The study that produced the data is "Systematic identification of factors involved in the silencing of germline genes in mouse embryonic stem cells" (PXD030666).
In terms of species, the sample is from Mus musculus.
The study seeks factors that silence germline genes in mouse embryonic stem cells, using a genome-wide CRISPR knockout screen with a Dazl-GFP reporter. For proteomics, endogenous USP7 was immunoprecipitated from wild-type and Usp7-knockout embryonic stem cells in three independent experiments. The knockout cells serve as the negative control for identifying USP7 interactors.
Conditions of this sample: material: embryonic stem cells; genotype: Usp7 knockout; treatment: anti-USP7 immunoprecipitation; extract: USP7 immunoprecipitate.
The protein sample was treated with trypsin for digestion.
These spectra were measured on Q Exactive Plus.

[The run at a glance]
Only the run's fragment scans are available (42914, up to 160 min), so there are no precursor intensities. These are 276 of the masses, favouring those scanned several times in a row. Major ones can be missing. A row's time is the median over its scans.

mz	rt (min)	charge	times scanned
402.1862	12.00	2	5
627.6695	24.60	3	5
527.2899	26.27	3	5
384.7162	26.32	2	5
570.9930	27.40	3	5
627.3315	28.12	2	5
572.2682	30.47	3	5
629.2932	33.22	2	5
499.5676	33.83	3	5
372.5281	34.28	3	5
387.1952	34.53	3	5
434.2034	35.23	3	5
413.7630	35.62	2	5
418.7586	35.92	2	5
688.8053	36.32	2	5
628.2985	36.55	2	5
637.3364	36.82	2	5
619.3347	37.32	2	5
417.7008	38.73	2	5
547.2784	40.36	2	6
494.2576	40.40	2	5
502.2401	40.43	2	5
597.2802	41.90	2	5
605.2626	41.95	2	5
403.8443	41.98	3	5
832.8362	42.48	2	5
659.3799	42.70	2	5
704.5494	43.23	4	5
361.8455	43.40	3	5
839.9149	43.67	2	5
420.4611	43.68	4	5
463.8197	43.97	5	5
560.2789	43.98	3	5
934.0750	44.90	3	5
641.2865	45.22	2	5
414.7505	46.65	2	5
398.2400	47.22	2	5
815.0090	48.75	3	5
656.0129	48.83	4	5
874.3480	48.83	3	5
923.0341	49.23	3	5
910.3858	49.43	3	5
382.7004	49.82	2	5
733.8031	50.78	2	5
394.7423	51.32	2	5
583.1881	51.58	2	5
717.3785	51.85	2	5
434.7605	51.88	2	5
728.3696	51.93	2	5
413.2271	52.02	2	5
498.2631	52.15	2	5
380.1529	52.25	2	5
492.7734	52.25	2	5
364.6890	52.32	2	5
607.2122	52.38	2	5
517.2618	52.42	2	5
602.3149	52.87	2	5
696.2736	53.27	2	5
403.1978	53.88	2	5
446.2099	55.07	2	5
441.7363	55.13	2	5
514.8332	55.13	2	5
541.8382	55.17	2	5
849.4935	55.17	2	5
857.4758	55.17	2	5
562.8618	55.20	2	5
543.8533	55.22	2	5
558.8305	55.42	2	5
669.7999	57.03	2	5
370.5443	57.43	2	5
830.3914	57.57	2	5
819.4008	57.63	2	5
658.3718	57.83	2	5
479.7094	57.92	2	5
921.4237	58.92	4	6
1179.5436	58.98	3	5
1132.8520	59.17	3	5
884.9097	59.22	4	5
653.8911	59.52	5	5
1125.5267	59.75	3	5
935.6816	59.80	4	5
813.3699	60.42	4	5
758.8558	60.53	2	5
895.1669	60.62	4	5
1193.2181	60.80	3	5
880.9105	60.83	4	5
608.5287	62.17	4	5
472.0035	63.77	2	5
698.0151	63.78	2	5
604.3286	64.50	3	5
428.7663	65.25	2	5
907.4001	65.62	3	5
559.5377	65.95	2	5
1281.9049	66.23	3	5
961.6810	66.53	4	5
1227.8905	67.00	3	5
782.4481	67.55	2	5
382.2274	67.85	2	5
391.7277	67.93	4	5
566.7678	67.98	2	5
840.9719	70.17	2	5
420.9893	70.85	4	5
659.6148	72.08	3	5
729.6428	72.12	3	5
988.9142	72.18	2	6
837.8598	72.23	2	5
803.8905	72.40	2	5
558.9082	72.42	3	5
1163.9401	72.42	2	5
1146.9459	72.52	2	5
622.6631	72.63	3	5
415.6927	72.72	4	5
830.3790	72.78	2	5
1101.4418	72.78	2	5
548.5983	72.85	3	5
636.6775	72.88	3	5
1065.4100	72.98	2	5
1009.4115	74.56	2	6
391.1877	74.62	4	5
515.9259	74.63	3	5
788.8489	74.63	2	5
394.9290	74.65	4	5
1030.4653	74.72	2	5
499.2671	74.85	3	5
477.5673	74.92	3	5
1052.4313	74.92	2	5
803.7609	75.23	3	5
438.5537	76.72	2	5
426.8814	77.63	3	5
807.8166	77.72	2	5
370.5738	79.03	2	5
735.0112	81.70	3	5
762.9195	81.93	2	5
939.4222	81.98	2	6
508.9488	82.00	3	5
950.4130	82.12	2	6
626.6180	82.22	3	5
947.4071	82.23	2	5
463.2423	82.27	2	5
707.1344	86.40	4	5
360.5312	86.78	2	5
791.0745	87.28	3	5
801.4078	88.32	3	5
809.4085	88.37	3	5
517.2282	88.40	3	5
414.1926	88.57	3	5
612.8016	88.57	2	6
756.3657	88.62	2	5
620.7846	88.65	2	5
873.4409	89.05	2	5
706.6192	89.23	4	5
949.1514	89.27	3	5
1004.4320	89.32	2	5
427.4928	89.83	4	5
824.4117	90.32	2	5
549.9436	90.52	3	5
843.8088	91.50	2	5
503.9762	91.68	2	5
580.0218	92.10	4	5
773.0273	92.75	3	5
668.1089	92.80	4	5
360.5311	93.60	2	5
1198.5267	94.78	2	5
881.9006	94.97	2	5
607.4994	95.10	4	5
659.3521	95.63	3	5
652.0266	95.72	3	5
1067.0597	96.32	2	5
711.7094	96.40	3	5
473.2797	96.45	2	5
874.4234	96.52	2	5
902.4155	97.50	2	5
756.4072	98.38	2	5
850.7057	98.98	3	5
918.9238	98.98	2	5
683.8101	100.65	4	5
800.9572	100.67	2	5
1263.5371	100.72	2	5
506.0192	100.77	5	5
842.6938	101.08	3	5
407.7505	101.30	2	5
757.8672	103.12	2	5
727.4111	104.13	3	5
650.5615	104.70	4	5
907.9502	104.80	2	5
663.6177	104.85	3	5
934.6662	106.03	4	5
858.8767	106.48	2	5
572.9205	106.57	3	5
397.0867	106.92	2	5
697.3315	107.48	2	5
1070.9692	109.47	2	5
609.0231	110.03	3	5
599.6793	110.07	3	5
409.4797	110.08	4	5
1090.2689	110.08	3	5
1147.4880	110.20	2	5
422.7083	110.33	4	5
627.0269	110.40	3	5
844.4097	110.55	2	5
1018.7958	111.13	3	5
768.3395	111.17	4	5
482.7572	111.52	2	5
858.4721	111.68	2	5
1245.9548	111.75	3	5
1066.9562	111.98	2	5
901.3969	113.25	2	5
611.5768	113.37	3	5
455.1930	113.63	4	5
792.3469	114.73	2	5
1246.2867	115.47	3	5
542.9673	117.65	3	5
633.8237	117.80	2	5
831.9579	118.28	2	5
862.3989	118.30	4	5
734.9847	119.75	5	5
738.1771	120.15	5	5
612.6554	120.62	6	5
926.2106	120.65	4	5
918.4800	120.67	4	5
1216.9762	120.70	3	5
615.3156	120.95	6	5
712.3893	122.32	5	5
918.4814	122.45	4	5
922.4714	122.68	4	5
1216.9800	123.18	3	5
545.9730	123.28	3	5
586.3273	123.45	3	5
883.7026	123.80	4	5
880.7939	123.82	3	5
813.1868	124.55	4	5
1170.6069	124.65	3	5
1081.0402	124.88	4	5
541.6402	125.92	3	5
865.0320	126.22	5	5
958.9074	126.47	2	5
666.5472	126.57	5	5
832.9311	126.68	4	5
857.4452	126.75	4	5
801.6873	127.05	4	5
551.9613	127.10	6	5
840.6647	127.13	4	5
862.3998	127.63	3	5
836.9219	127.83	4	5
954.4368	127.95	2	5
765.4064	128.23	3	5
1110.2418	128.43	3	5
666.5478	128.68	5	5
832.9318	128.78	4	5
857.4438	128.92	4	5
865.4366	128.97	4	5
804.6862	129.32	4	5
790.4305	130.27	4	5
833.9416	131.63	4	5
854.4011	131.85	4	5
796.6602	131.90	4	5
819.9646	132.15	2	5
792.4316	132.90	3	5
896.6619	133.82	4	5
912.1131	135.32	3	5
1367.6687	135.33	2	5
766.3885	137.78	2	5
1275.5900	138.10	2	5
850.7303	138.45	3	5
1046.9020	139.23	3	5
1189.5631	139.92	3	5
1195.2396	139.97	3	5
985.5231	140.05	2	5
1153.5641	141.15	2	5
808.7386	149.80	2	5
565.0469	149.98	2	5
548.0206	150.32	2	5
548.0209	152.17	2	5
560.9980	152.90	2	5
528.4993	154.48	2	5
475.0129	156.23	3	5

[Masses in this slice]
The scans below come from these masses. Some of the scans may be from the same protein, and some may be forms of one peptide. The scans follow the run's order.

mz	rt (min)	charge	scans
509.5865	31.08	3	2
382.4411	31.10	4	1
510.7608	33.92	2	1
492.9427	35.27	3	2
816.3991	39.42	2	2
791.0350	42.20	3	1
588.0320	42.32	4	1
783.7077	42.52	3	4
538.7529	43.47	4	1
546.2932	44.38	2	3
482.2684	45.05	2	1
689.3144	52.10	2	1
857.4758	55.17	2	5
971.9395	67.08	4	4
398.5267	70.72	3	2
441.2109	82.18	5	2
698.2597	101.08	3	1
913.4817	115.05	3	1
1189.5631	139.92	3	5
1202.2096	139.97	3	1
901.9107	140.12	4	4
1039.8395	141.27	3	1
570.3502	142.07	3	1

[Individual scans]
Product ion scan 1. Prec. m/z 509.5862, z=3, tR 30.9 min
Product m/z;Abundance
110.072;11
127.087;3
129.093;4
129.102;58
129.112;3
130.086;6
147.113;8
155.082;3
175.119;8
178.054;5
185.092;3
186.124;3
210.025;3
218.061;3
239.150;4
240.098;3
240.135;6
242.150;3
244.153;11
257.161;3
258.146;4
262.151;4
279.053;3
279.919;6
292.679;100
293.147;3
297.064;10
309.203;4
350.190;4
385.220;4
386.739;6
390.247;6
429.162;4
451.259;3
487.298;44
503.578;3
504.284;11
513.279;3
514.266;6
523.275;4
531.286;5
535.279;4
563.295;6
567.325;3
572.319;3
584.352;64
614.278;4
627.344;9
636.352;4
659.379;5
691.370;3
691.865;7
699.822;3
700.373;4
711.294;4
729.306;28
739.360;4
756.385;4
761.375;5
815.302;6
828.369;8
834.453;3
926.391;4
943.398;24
Top candidate: KGPSEDDVDPPKSR
Probability: 0.99
Other contenders: -
Annotated peaks: int GP-CO 127.087 | Imm-R 129.112 | int GP 155.082 | y1+ 175.119 | int PS 185.092 | b2+ 186.124 | y4++ 244.153 | y2+ 262.151 | y5++ 292.679 | y6++ 350.190 | y3+ 390.247 | int PSED 429.162 | y4+ 487.298 | p-H2O+++ 503.578 | y5-NH3+ 567.325 | y5+ 584.352 | b6+ 614.278 | y13++ 699.822 | b7-H2O+ 711.294 | b7+ 729.306 | b8+ 828.369 | b9+ 943.398
Apparently also in the isolation window: KQQLEELKQQQK, 3+, precursor 509.95. Ions: y1+ 147.113 | b2+ 257.161 | b3+ 385.220 | y4+ 531.286 | b5+ 627.344 | y5+ 659.379 | b6+ 756.385

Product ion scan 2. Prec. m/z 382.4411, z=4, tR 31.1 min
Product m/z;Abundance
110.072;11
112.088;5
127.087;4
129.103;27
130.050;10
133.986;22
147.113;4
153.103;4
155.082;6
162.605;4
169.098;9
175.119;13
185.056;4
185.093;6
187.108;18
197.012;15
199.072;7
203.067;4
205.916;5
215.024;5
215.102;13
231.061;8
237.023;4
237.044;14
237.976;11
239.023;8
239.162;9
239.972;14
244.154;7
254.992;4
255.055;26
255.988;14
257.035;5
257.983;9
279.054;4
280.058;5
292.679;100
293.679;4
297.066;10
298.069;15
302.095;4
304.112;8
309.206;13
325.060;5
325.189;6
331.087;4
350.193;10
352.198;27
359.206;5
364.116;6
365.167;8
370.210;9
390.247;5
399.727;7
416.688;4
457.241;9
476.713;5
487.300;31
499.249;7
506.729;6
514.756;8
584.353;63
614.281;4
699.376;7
Same neutral mass as scan 1, in a different charge state and at about the same time. The peaks in common include scan 1's b6+, y1+, y3+, y4+, y4++, y5+, y5++ and y6++.
Top candidate: KGPSEDDVDPPKSR
Probability: 0.99
Other contenders: -
Annotated peaks: Imm-R-NH3 112.088 | int GP-CO 127.087 | int GP 155.082 | b2-NH3+ 169.098 | y1+ 175.119 | int PS 185.093 | int DV-CO 187.108 | int DD-CO 203.067 | int DV 215.102 | int DD 231.061 | y4++ 244.154 | y5++ 292.679 | y6++ 350.193 | b4-H2O+ 352.198 | b4+ 370.210 | y3+ 390.247 | y7++ 399.727 | y8++ 457.241 | y4+ 487.300 | b5+ 499.249 | y9++ 514.756 | y5+ 584.353 | b6+ 614.281 | y6+ 699.376

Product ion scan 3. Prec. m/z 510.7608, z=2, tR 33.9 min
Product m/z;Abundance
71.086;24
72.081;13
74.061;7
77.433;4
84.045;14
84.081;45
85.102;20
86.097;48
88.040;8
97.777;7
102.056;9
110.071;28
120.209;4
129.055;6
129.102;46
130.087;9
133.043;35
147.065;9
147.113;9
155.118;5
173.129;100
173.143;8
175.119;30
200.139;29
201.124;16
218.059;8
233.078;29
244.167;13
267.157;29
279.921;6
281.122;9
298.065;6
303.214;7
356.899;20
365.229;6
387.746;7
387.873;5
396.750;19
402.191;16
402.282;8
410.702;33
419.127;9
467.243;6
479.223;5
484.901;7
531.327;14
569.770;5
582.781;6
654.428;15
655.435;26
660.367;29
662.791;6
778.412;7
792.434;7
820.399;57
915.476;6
Top candidate: SLC(cam)EEVKR
Probability: 0.99
Other contenders: -
Annotated peaks: Imm-V 72.081 | Imm-E-H2O 84.045 | Imm-K-NH3 84.081 | Imm-L/I 86.097 | Imm-E 102.056 | Imm-C(cam) 133.043 | a2+ 173.129 | y1+ 175.119 | b2+ 201.124 | y2+ 303.214 | y6-NH3++ 402.191 | y3+ 402.282 | y6++ 410.702 | y7++ 467.243 | y4+ 531.327 | y5+ 660.367 | y6+ 820.399 | y7-H2O+ 915.476

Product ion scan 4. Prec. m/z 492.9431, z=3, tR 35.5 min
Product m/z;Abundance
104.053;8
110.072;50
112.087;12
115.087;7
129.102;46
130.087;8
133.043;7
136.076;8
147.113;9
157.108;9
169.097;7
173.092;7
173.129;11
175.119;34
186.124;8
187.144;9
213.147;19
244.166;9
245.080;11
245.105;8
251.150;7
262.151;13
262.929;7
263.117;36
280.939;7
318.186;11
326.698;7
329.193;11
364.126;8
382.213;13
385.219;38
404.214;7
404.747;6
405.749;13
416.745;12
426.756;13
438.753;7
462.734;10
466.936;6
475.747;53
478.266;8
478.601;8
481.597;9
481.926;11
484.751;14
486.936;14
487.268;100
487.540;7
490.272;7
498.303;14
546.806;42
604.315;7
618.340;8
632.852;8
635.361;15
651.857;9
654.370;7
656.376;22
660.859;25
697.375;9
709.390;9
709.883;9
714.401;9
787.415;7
Top candidate: RLDIHQGTARPGR
Probability: 0.99
Other contenders: -
Annotated peaks: Imm-H 110.072 | Imm-R-NH3 112.087 | y1-H2O+ 157.108 | int TA 173.092 | y1+ 175.119 | int IH 251.150 | b5++ 318.186 | y3+ 329.193 | b6++ 382.213 | b3+ 385.219 | p-H2O+++ 486.936 | p-NH3+++ 487.268 | b4+ 498.303 | y10++ 546.806 | y11++ 604.315 | b5-NH3+ 618.340 | b5+ 635.361 | b12++ 651.857 | y12++ 660.859 | y7-NH3+ 697.375 | y7+ 714.401

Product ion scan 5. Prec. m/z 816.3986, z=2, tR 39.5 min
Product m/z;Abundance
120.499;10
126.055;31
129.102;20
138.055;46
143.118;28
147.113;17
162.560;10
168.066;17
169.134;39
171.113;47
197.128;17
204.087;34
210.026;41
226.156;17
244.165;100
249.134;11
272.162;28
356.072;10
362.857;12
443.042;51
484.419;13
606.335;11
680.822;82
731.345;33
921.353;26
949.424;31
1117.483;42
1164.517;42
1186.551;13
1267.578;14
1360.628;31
Top candidate: AVTPVSQGSNSSSADPK
Probability: 0.90
Other contenders: -
Annotated peaks: y1-H2O+ 129.102 | a2+ 143.118 | y1+ 147.113 | int PV-CO 169.134 | b2+ 171.113 | int PV 197.128 | y2-H2O+ 226.156 | y2+ 244.165 | b3+ 272.162 | y14++ 680.822 | y15++ 731.345 | y10+ 949.424 | y12+ 1164.517 | y14+ 1360.628

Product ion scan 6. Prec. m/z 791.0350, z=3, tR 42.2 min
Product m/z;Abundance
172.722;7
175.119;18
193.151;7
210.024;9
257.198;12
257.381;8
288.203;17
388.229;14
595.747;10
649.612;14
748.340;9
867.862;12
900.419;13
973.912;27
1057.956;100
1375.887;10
Top candidate: KKPAPDAQAESGPGDGGGEPDGGVR with a sodium ion in place of a proton (+21.982 Da); the site is not settled
Probability: 0.40
Other contenders: -
Annotated peaks: y1+ 175.119 | b2+ 257.198 | y4+ 388.229 | y24+++ 748.340 | y19++ 867.862 | y10+ 900.419 | y21++ 973.912 | y23++ 1057.956

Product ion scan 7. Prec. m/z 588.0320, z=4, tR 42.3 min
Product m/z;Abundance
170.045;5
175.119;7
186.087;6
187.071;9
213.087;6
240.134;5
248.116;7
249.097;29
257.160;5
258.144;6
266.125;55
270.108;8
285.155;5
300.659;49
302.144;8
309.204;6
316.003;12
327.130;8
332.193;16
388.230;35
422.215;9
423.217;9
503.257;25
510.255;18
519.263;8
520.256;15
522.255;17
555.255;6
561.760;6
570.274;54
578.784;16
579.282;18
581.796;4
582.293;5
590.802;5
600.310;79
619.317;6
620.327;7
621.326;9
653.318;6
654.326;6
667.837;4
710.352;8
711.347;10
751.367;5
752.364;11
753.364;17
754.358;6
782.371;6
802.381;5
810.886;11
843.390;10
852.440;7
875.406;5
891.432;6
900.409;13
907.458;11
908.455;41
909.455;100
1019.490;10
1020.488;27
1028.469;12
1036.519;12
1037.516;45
Top candidate: KKPAPDAQAESGPGDGGGEPDGGVR
Probability: 0.90
Other contenders: -
Annotated peaks: y1+ 175.119 | y2-NH3+ 257.160 | int PGD 270.108 | y6++ 300.659 | int GPGD 327.130 | y4+ 388.230 | y5+ 503.257 | b12-H2O++ 581.796 | b12-H2O++ 13C 582.293 | b12++ 590.802 | y6+ 600.310 | b14++ 667.837 | y7-H2O+ 711.347 | b17++ 782.371 | b18++ 810.886 | y9+ 843.390 | b19++ 875.406 | y10+ 900.409

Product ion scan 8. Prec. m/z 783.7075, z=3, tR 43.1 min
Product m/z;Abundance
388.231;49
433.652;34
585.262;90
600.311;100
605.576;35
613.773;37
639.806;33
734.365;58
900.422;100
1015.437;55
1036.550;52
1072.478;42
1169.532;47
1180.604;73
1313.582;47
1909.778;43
The same neutral mass as scan 7, at another charge. Recurring here: scan 7's y4+, y6+ and y10+.
Top candidate: KKPAPDAQAESGPGDGGGEPDGGVR
Probability: 0.90
Other contenders: -
Annotated peaks: y4+ 388.231 | y13++ 585.262 | y6+ 600.311 | y14++ 613.773 | y10+ 900.422 | y11+ 1015.437 | b10+ 1036.550 | y12+ 1072.478 | y13+ 1169.532 | b12+ 1180.604 | y15+ 1313.582

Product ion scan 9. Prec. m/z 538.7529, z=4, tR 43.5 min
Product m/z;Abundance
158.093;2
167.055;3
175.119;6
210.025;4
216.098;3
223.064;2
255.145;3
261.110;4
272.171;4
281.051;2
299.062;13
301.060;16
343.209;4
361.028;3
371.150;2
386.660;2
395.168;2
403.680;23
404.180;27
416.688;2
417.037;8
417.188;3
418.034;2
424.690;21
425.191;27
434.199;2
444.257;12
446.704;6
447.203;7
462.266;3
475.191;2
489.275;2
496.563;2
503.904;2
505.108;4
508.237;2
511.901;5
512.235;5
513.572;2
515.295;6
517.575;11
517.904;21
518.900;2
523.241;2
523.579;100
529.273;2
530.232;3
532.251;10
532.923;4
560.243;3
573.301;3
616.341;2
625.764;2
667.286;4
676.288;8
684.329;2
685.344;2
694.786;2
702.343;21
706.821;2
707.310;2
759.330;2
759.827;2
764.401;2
Top candidate: SQESQHTPHSMTPSTATAPR selected as M+1
Probability: 0.90
Other contenders: -
Annotated peaks: y1-NH3+ 158.093 | y1+ 175.119 | b2+ 216.098 | y2-NH3+ 255.145 | y2+ 272.171 | y3+ 343.209 | y4+ 444.257 | y5+ 515.295 | b10++ 560.243 | y6+ 616.341 | b11++ 625.764 | b12-H2O++ 667.286 | b12++ 676.288 | b14-H2O++ 759.330 | b14-H2O++ 13C 759.827

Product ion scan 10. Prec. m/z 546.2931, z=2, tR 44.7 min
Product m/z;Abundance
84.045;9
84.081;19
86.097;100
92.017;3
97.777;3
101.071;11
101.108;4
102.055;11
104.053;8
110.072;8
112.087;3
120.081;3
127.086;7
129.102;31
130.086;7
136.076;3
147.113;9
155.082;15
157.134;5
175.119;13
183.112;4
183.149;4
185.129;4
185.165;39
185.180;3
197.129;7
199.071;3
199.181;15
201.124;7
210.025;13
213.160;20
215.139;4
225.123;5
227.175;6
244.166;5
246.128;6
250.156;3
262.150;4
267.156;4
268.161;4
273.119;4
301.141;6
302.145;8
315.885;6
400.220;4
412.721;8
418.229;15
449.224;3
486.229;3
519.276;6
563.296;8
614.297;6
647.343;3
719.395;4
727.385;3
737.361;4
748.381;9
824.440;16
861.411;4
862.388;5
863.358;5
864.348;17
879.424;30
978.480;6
Top candidate: IVMTQTPSSK
Probability: 0.99
Other contenders: -
Annotated peaks: Imm-Q-NH3 84.045 | Imm-K-NH3 84.081 | Imm-L/I 86.097 | Imm-Q 101.071 | Imm-K 101.108 | Imm-M 104.053 | y1-H2O+ 129.102 | y1-NH3+ 130.086 | y1+ 147.113 | a2+ 185.165 | b2+ 213.160 | y4-H2O+ 400.220 | y4+ 418.229 | y5+ 519.276 | y6+ 647.343 | y7+ 748.381 | y8-H2O+ 861.411 | y8-NH3+ 862.388 | y8+ 879.424 | y9+ 978.480

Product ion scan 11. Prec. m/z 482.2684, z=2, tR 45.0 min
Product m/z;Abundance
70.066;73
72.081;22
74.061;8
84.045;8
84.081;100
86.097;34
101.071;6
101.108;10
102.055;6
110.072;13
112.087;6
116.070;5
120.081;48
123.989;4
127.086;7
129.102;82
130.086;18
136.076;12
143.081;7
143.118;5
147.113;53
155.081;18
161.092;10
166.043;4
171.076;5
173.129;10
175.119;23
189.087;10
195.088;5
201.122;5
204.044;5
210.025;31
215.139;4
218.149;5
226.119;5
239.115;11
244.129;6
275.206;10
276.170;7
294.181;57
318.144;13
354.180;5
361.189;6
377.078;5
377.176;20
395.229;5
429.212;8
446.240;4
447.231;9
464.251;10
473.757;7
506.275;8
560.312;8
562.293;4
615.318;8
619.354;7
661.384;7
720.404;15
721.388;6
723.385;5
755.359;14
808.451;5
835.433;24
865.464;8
Top candidate: KDTLMISR
Probability: 0.90
Other contenders: -
Annotated peaks: Imm-T 74.061 | Imm-K-NH3 84.081 | Imm-L/I 86.097 | a1+ 101.108 | Imm-R-NH3 112.087 | y1+ 175.119 | b2-H2O+ 226.119 | b2+ 244.129 | p-NH3++ 473.757 | y4+ 506.275 | y5+ 619.354 | y6+ 720.404 | y7+ 835.433

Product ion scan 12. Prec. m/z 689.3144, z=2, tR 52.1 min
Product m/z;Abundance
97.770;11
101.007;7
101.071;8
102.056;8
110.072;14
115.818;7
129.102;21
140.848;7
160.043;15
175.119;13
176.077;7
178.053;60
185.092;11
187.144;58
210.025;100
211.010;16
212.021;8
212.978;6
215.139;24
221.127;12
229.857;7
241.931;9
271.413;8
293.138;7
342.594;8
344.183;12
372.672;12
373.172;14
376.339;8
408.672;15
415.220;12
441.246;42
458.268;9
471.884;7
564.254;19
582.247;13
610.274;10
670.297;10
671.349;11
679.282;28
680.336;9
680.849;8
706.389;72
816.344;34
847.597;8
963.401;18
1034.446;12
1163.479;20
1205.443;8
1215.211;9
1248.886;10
Top candidate: TLEAFHDTC(cam)RQ
Probability: 0.99
Other contenders: -
Annotated peaks: Imm-Q 101.071 | Imm-E 102.056 | Imm-H 110.072 | a2+ 187.144 | b2+ 215.139 | b3+ 344.183 | y6++ 408.672 | b4+ 415.220 | y4+ 564.254 | y9++ 582.247 | y5+ 679.282 | y6+ 816.344 | y7+ 963.401 | y8+ 1034.446 | y9+ 1163.479

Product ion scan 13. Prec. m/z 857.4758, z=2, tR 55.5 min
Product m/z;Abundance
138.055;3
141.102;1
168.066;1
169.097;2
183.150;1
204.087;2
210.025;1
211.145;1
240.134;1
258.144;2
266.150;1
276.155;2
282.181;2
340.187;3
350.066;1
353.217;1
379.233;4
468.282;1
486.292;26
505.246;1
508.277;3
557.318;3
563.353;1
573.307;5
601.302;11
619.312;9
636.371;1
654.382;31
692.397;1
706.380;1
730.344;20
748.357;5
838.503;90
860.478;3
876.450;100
Top candidate: no peptide assigned

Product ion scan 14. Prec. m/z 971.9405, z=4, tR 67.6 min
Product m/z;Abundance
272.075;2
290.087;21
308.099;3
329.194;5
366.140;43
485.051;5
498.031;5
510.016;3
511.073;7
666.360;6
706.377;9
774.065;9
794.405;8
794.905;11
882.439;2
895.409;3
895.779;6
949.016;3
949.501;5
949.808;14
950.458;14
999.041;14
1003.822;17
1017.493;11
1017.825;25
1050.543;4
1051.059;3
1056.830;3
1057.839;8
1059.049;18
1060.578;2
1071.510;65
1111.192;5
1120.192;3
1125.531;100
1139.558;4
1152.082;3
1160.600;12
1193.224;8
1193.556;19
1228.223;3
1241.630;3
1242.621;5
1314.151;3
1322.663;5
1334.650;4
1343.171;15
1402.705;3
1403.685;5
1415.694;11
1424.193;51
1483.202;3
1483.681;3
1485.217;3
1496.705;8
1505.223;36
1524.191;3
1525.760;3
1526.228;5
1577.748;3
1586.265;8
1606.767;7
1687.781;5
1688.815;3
Top candidate: no peptide assigned

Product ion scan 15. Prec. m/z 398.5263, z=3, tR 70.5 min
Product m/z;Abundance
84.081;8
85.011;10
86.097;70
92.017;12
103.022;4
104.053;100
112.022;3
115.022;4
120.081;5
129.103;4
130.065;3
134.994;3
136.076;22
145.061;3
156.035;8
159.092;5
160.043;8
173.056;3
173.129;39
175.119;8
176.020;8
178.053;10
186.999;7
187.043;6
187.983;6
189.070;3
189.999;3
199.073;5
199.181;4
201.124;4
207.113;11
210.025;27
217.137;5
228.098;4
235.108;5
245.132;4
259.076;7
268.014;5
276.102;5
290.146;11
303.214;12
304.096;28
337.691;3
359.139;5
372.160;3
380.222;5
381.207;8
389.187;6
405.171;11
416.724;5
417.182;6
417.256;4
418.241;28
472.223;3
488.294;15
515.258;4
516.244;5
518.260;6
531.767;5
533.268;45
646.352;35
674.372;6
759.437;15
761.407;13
Top candidate: VM(ox)GPM(ox)LDAATR
Probability: 0.85
Other contenders: -
Annotated peaks: Imm-L/I 86.097 | Imm-M 104.053 | y1+ 175.119 | y4+ 418.241 | y5-H2O+ 515.258 | y5-NH3+ 516.244 | y5+ 533.268 | y6+ 646.352

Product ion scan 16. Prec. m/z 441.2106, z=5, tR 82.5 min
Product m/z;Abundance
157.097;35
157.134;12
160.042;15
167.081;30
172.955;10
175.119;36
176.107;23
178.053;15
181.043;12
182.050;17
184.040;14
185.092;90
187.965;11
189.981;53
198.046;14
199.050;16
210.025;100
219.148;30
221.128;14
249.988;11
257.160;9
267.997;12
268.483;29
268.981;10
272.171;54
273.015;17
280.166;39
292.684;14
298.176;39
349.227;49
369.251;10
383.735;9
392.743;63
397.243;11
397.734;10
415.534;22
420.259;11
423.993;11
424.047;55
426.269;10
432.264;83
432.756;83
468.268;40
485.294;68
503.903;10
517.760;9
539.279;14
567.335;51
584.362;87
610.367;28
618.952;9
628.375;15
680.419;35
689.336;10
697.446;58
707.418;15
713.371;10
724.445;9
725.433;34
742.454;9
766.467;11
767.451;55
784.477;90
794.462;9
Top candidate: VFTC(cam)SVMHEALHNHYTQK
Probability: 0.45
Other contenders: -
Annotated peaks: a2+ 219.148 | y2-H2O+ 257.160 | y4+ 539.279 | y15+++ 618.952 | y11++ 689.336

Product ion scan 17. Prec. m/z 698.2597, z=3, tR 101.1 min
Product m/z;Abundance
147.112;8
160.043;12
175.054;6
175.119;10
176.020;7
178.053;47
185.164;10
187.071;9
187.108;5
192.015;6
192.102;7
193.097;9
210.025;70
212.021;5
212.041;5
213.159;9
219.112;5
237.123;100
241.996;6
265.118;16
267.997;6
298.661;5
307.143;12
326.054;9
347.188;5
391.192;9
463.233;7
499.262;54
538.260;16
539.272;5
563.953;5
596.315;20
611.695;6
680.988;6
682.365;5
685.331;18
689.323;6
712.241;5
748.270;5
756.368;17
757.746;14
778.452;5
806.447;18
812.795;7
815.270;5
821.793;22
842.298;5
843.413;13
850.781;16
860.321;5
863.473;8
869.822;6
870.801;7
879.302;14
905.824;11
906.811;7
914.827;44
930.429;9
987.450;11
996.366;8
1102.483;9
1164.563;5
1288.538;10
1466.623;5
Top candidate: TYADYESVNEC(cam)MEGVC(cam)K, carrying a potassium ion in place of a proton (+37.956 Da) at an undetermined site
Probability: 0.40
Other contenders: -
Annotated peaks: y1+ 147.112 | a2+ 237.123 | b2+ 265.118 | y2+ 307.143 | y4+ 463.233 | y13-H2O++ 812.795 | y13++ 821.793 | y14-NH3++ 870.801 | y14++ 879.302 | y15-H2O++ 905.824 | y15++ 914.827 | y16++ 996.366

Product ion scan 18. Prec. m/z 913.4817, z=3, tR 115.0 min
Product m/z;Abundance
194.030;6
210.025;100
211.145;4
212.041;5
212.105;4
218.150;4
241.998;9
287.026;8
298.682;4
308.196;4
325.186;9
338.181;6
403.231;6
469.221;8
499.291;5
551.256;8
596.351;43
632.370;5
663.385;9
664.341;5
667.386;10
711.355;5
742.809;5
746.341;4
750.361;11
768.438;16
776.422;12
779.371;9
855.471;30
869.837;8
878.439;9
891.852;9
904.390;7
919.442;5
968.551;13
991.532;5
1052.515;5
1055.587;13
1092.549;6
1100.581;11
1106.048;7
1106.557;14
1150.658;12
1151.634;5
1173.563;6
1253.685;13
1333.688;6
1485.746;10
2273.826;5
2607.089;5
Top candidate: LSHMPPLPLNPSSNPTSLSTAPPVQR
Probability: 0.90
Other contenders: -
Annotated peaks: y5++ 298.682 | int PPL 308.196 | int PLN 325.186 | b3+ 338.181 | b4+ 469.221 | y4+ 499.291 | y5+ 596.351 | y6+ 667.386 | y7+ 768.438 | b7+ 776.422 | y8+ 855.471 | y9+ 968.551 | y10+ 1055.587 | b10+ 1100.581 | y12+ 1253.685 | b14+ 1485.746

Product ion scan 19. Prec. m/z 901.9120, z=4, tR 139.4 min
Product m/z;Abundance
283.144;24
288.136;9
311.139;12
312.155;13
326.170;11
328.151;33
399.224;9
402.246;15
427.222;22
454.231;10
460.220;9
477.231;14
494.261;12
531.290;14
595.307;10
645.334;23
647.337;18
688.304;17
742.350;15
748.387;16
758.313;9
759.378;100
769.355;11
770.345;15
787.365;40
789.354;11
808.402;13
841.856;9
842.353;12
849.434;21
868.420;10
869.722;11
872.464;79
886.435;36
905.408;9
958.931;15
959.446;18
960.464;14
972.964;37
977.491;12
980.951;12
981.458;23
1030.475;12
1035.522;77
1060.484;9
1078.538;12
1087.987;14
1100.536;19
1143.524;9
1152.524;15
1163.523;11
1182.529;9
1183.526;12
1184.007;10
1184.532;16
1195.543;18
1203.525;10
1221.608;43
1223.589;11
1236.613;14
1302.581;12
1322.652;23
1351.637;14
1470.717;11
Top candidate: TPEVTC(cam)VVVDVSQDDPEVQFTWYINNEQVR with a potassium ion in place of a proton (+37.956 Da) (unlocalised)
Probability: 0.90
Other contenders: -
Annotated peaks: int TW 288.136 | int PEV 326.170 | b3+ 328.151 | a4+ 399.224 | y3+ 402.246 | b4+ 427.222 | int VTC(cam)V 460.220 | y4+ 531.290 | y5+ 645.334 | b6+ 688.304 | y6-NH3+ 742.350 | y6+ 759.378 | b7-H2O+ 769.355 | b7+ 787.365 | b8-H2O+ 868.420 | y7+ 872.464 | b8+ 886.435 | y15++ 980.951 | y15++ 13C 981.458 | y8+ 1035.522 | b10+ 1100.536 | y19++ 1203.525 | y9+ 1221.608 | y10+ 1322.652

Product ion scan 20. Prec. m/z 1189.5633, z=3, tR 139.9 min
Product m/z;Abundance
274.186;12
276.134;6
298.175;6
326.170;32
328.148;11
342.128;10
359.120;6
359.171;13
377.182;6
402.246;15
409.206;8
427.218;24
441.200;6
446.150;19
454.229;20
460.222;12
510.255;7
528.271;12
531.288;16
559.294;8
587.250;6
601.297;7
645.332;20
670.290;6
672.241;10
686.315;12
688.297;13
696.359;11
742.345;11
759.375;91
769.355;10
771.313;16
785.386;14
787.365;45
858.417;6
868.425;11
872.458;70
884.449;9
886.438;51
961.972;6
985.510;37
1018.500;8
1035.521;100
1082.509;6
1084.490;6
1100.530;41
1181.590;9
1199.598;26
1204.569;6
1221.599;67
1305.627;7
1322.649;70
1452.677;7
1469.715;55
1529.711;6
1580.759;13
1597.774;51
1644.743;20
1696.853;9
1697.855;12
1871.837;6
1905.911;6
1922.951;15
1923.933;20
Against scan 19, the neutral mass is about 37.95 Da lighter. Recurring here: scan 19's y3+, y4+, y5+, y6+, y7+, y8+, y9+ and y10+. Moved by the same mass, divided by the ion's charge: that scan's y15++ to 961.972.
Top candidate: TPEVTC(cam)VVVDVSQDDPEVQFTWYINNEQVR
Probability: 0.99
Other contenders: -
Annotated peaks: y2+ 274.186 | int QF 276.134 | int PEV 326.170 | b3+ 328.148 | int DPE 342.128 | int QDD 359.120 | int QFT-H2O 359.171 | int QFT 377.182 | y3+ 402.246 | b4-H2O+ 409.206 | b4+ 427.218 | int DPEV 441.200 | int SQDD 446.150 | int PEVQ 454.229 | int VTC(cam)V 460.222 | b5-H2O+ 510.255 | b5+ 528.271 | y4+ 531.288 | int PEVTC(cam) 587.250 | int PEVQF 601.297 | y5+ 645.332 | b6-H2O+ 670.290 | int PEVTC(cam)V 686.315 | b6+ 688.297 | y6-NH3+ 742.345 | y6+ 759.375 | b7-H2O+ 769.355 | b7+ 787.365 | b8-H2O+ 868.425 | y7+ 872.458 | b8+ 886.438 | y15++ 961.972 | b9+ 985.510 | y8-NH3+ 1018.500 | y8+ 1035.521 | b10-H2O+ 1082.509 | b10+ 1100.530 | b11-H2O+ 1181.590 | b11+ 1199.598 | y9-NH3+ 1204.569 | y9+ 1221.599 | y10-NH3+ 1305.627 | y10+ 1322.649 | y11+ 1469.715 | b14+ 1529.711 | y12-NH3+ 1580.759 | y12+ 1597.774 | b15+ 1644.743 | y13+ 1696.853 | y13+ 13C 1697.855 | y15-NH3+ 1905.911 | y15+ 1922.951

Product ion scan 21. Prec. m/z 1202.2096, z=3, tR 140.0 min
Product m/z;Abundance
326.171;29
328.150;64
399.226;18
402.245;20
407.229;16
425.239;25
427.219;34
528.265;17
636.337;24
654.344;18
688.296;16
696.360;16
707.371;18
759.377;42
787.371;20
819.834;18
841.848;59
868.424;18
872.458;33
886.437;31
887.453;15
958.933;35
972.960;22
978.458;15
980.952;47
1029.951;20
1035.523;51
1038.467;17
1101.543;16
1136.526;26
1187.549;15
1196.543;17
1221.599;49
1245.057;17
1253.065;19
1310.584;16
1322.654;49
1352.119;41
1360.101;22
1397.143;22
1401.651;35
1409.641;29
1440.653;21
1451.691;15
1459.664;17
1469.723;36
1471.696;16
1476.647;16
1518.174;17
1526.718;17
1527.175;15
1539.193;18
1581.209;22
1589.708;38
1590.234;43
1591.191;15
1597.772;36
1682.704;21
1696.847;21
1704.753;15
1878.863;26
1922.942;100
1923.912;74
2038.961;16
Compared with scan 20, this peptide measures about 37.94 Da heavier. The peaks in common include scan 20's y7+, y8+, y9+, y10+, y11+, y12+, y13+ and y15+. Moved by the same mass: that scan's b15+ to 1682.704.
Top candidate: TPEVTC(cam)VVVDVSQDDPEVQFTWYINNEQVR, carrying a calcium ion in place of two protons (+37.947 Da) at an undetermined site
Probability: 0.90
Other contenders: -
Annotated peaks: int PEV 326.171 | b3+ 328.150 | a4+ 399.226 | y3+ 402.245 | b4+ 427.219 | b5+ 528.265 | b6+ 688.296 | y6+ 759.377 | b7+ 787.371 | b8-H2O+ 868.424 | y7+ 872.458 | b8+ 886.437 | y16-NH3++ 1029.951 | y8+ 1035.523 | y16++ 1038.467 | p-NH3+++ 1196.543 | y9+ 1221.599 | y20++ 1253.065 | y21++ 1310.584 | y10+ 1322.654 | y22++ 1360.101 | y23++ 1409.641 | y11-H2O+ 1451.691 | y11+ 1469.723 | y25++ 1539.193 | y26-NH3++ 1581.209 | y26++ 1589.708 | y12+ 1597.772 | b15+ 1682.704 | y13+ 1696.847 | y15+ 1922.942

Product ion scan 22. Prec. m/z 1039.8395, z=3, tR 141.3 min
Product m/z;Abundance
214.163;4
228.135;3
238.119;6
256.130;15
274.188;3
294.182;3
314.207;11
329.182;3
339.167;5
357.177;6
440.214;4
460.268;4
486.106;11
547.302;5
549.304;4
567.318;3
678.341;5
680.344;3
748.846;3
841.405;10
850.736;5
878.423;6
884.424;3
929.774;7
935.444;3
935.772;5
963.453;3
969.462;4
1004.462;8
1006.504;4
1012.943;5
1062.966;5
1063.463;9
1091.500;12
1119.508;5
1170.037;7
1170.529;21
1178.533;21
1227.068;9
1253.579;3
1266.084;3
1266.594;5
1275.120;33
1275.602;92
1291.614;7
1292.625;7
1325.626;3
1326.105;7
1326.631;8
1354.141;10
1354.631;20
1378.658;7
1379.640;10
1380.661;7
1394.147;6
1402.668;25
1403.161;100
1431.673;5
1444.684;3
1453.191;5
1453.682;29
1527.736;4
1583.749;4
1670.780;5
Top candidate: unknown

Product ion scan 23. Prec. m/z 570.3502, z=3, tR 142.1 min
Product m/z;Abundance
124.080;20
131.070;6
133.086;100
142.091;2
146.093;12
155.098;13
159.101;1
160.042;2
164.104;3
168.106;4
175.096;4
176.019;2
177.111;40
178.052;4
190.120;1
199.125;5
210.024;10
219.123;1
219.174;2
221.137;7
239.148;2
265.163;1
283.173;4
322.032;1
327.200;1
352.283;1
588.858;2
Top candidate: unidentified

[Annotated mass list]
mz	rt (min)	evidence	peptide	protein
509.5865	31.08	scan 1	KGPSEDDVDPPKSR	Ddx21
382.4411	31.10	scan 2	KGPSEDDVDPPKSR	Ddx21
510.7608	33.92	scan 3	SLC(cam)EEVKR	Dsp
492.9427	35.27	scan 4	RLDIHQGTARPGR	Efhd1
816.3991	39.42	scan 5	AVTPVSQGSNSSSADPK	Bcl9
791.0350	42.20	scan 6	KKPAPDAQAESGPGDGGGEPDGGVR plus a sodium ion in place of a proton (+21.982 Da), site not determined (only a guess)	Larp1, if the peptide is right
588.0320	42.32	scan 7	KKPAPDAQAESGPGDGGGEPDGGVR	Larp1
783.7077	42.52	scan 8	KKPAPDAQAESGPGDGGGEPDGGVR	Larp1
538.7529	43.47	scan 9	SQESQHTPHSMTPSTATAPR selected as M+1	Bcl9
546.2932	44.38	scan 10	IVMTQTPSSK	-
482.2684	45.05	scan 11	KDTLMISR	-
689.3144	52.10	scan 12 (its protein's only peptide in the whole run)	TLEAFHDTC(cam)RQ	Med27 (rests on one peptide)
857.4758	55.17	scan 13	unknown	-
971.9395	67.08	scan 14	unknown	-
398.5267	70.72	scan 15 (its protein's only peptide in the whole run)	VM(ox)GPM(ox)LDAATR	Polr3b (rests on one peptide)
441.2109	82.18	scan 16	VFTC(cam)SVMHEALHNHYTQK (only a guess)	-
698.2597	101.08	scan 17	TYADYESVNEC(cam)MEGVC(cam)K with a potassium ion in place of a proton (+37.956 Da) (unlocalised) (only a guess)	Erh, if the peptide is right
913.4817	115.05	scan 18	LSHMPPLPLNPSSNPTSLSTAPPVQR	Bcl9
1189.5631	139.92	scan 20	TPEVTC(cam)VVVDVSQDDPEVQFTWYINNEQVR	-
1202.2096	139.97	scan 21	TPEVTC(cam)VVVDVSQDDPEVQFTWYINNEQVR with a calcium ion in place of two protons (+37.947 Da) (unlocalised)	-
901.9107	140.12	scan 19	TPEVTC(cam)VVVDVSQDDPEVQFTWYINNEQVR plus a potassium ion in place of a proton (+37.956 Da), site not determined	-
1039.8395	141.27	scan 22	unknown	-
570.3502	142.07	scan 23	unknown	-

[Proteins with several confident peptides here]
- Scans 5, 9 and 18: 3 peptides of B-cell CLL/lymphoma 9 protein (Bcl9, Q9D219). These scans cover residues 133-152, 313-329 and 813-838 of its 1425 residues.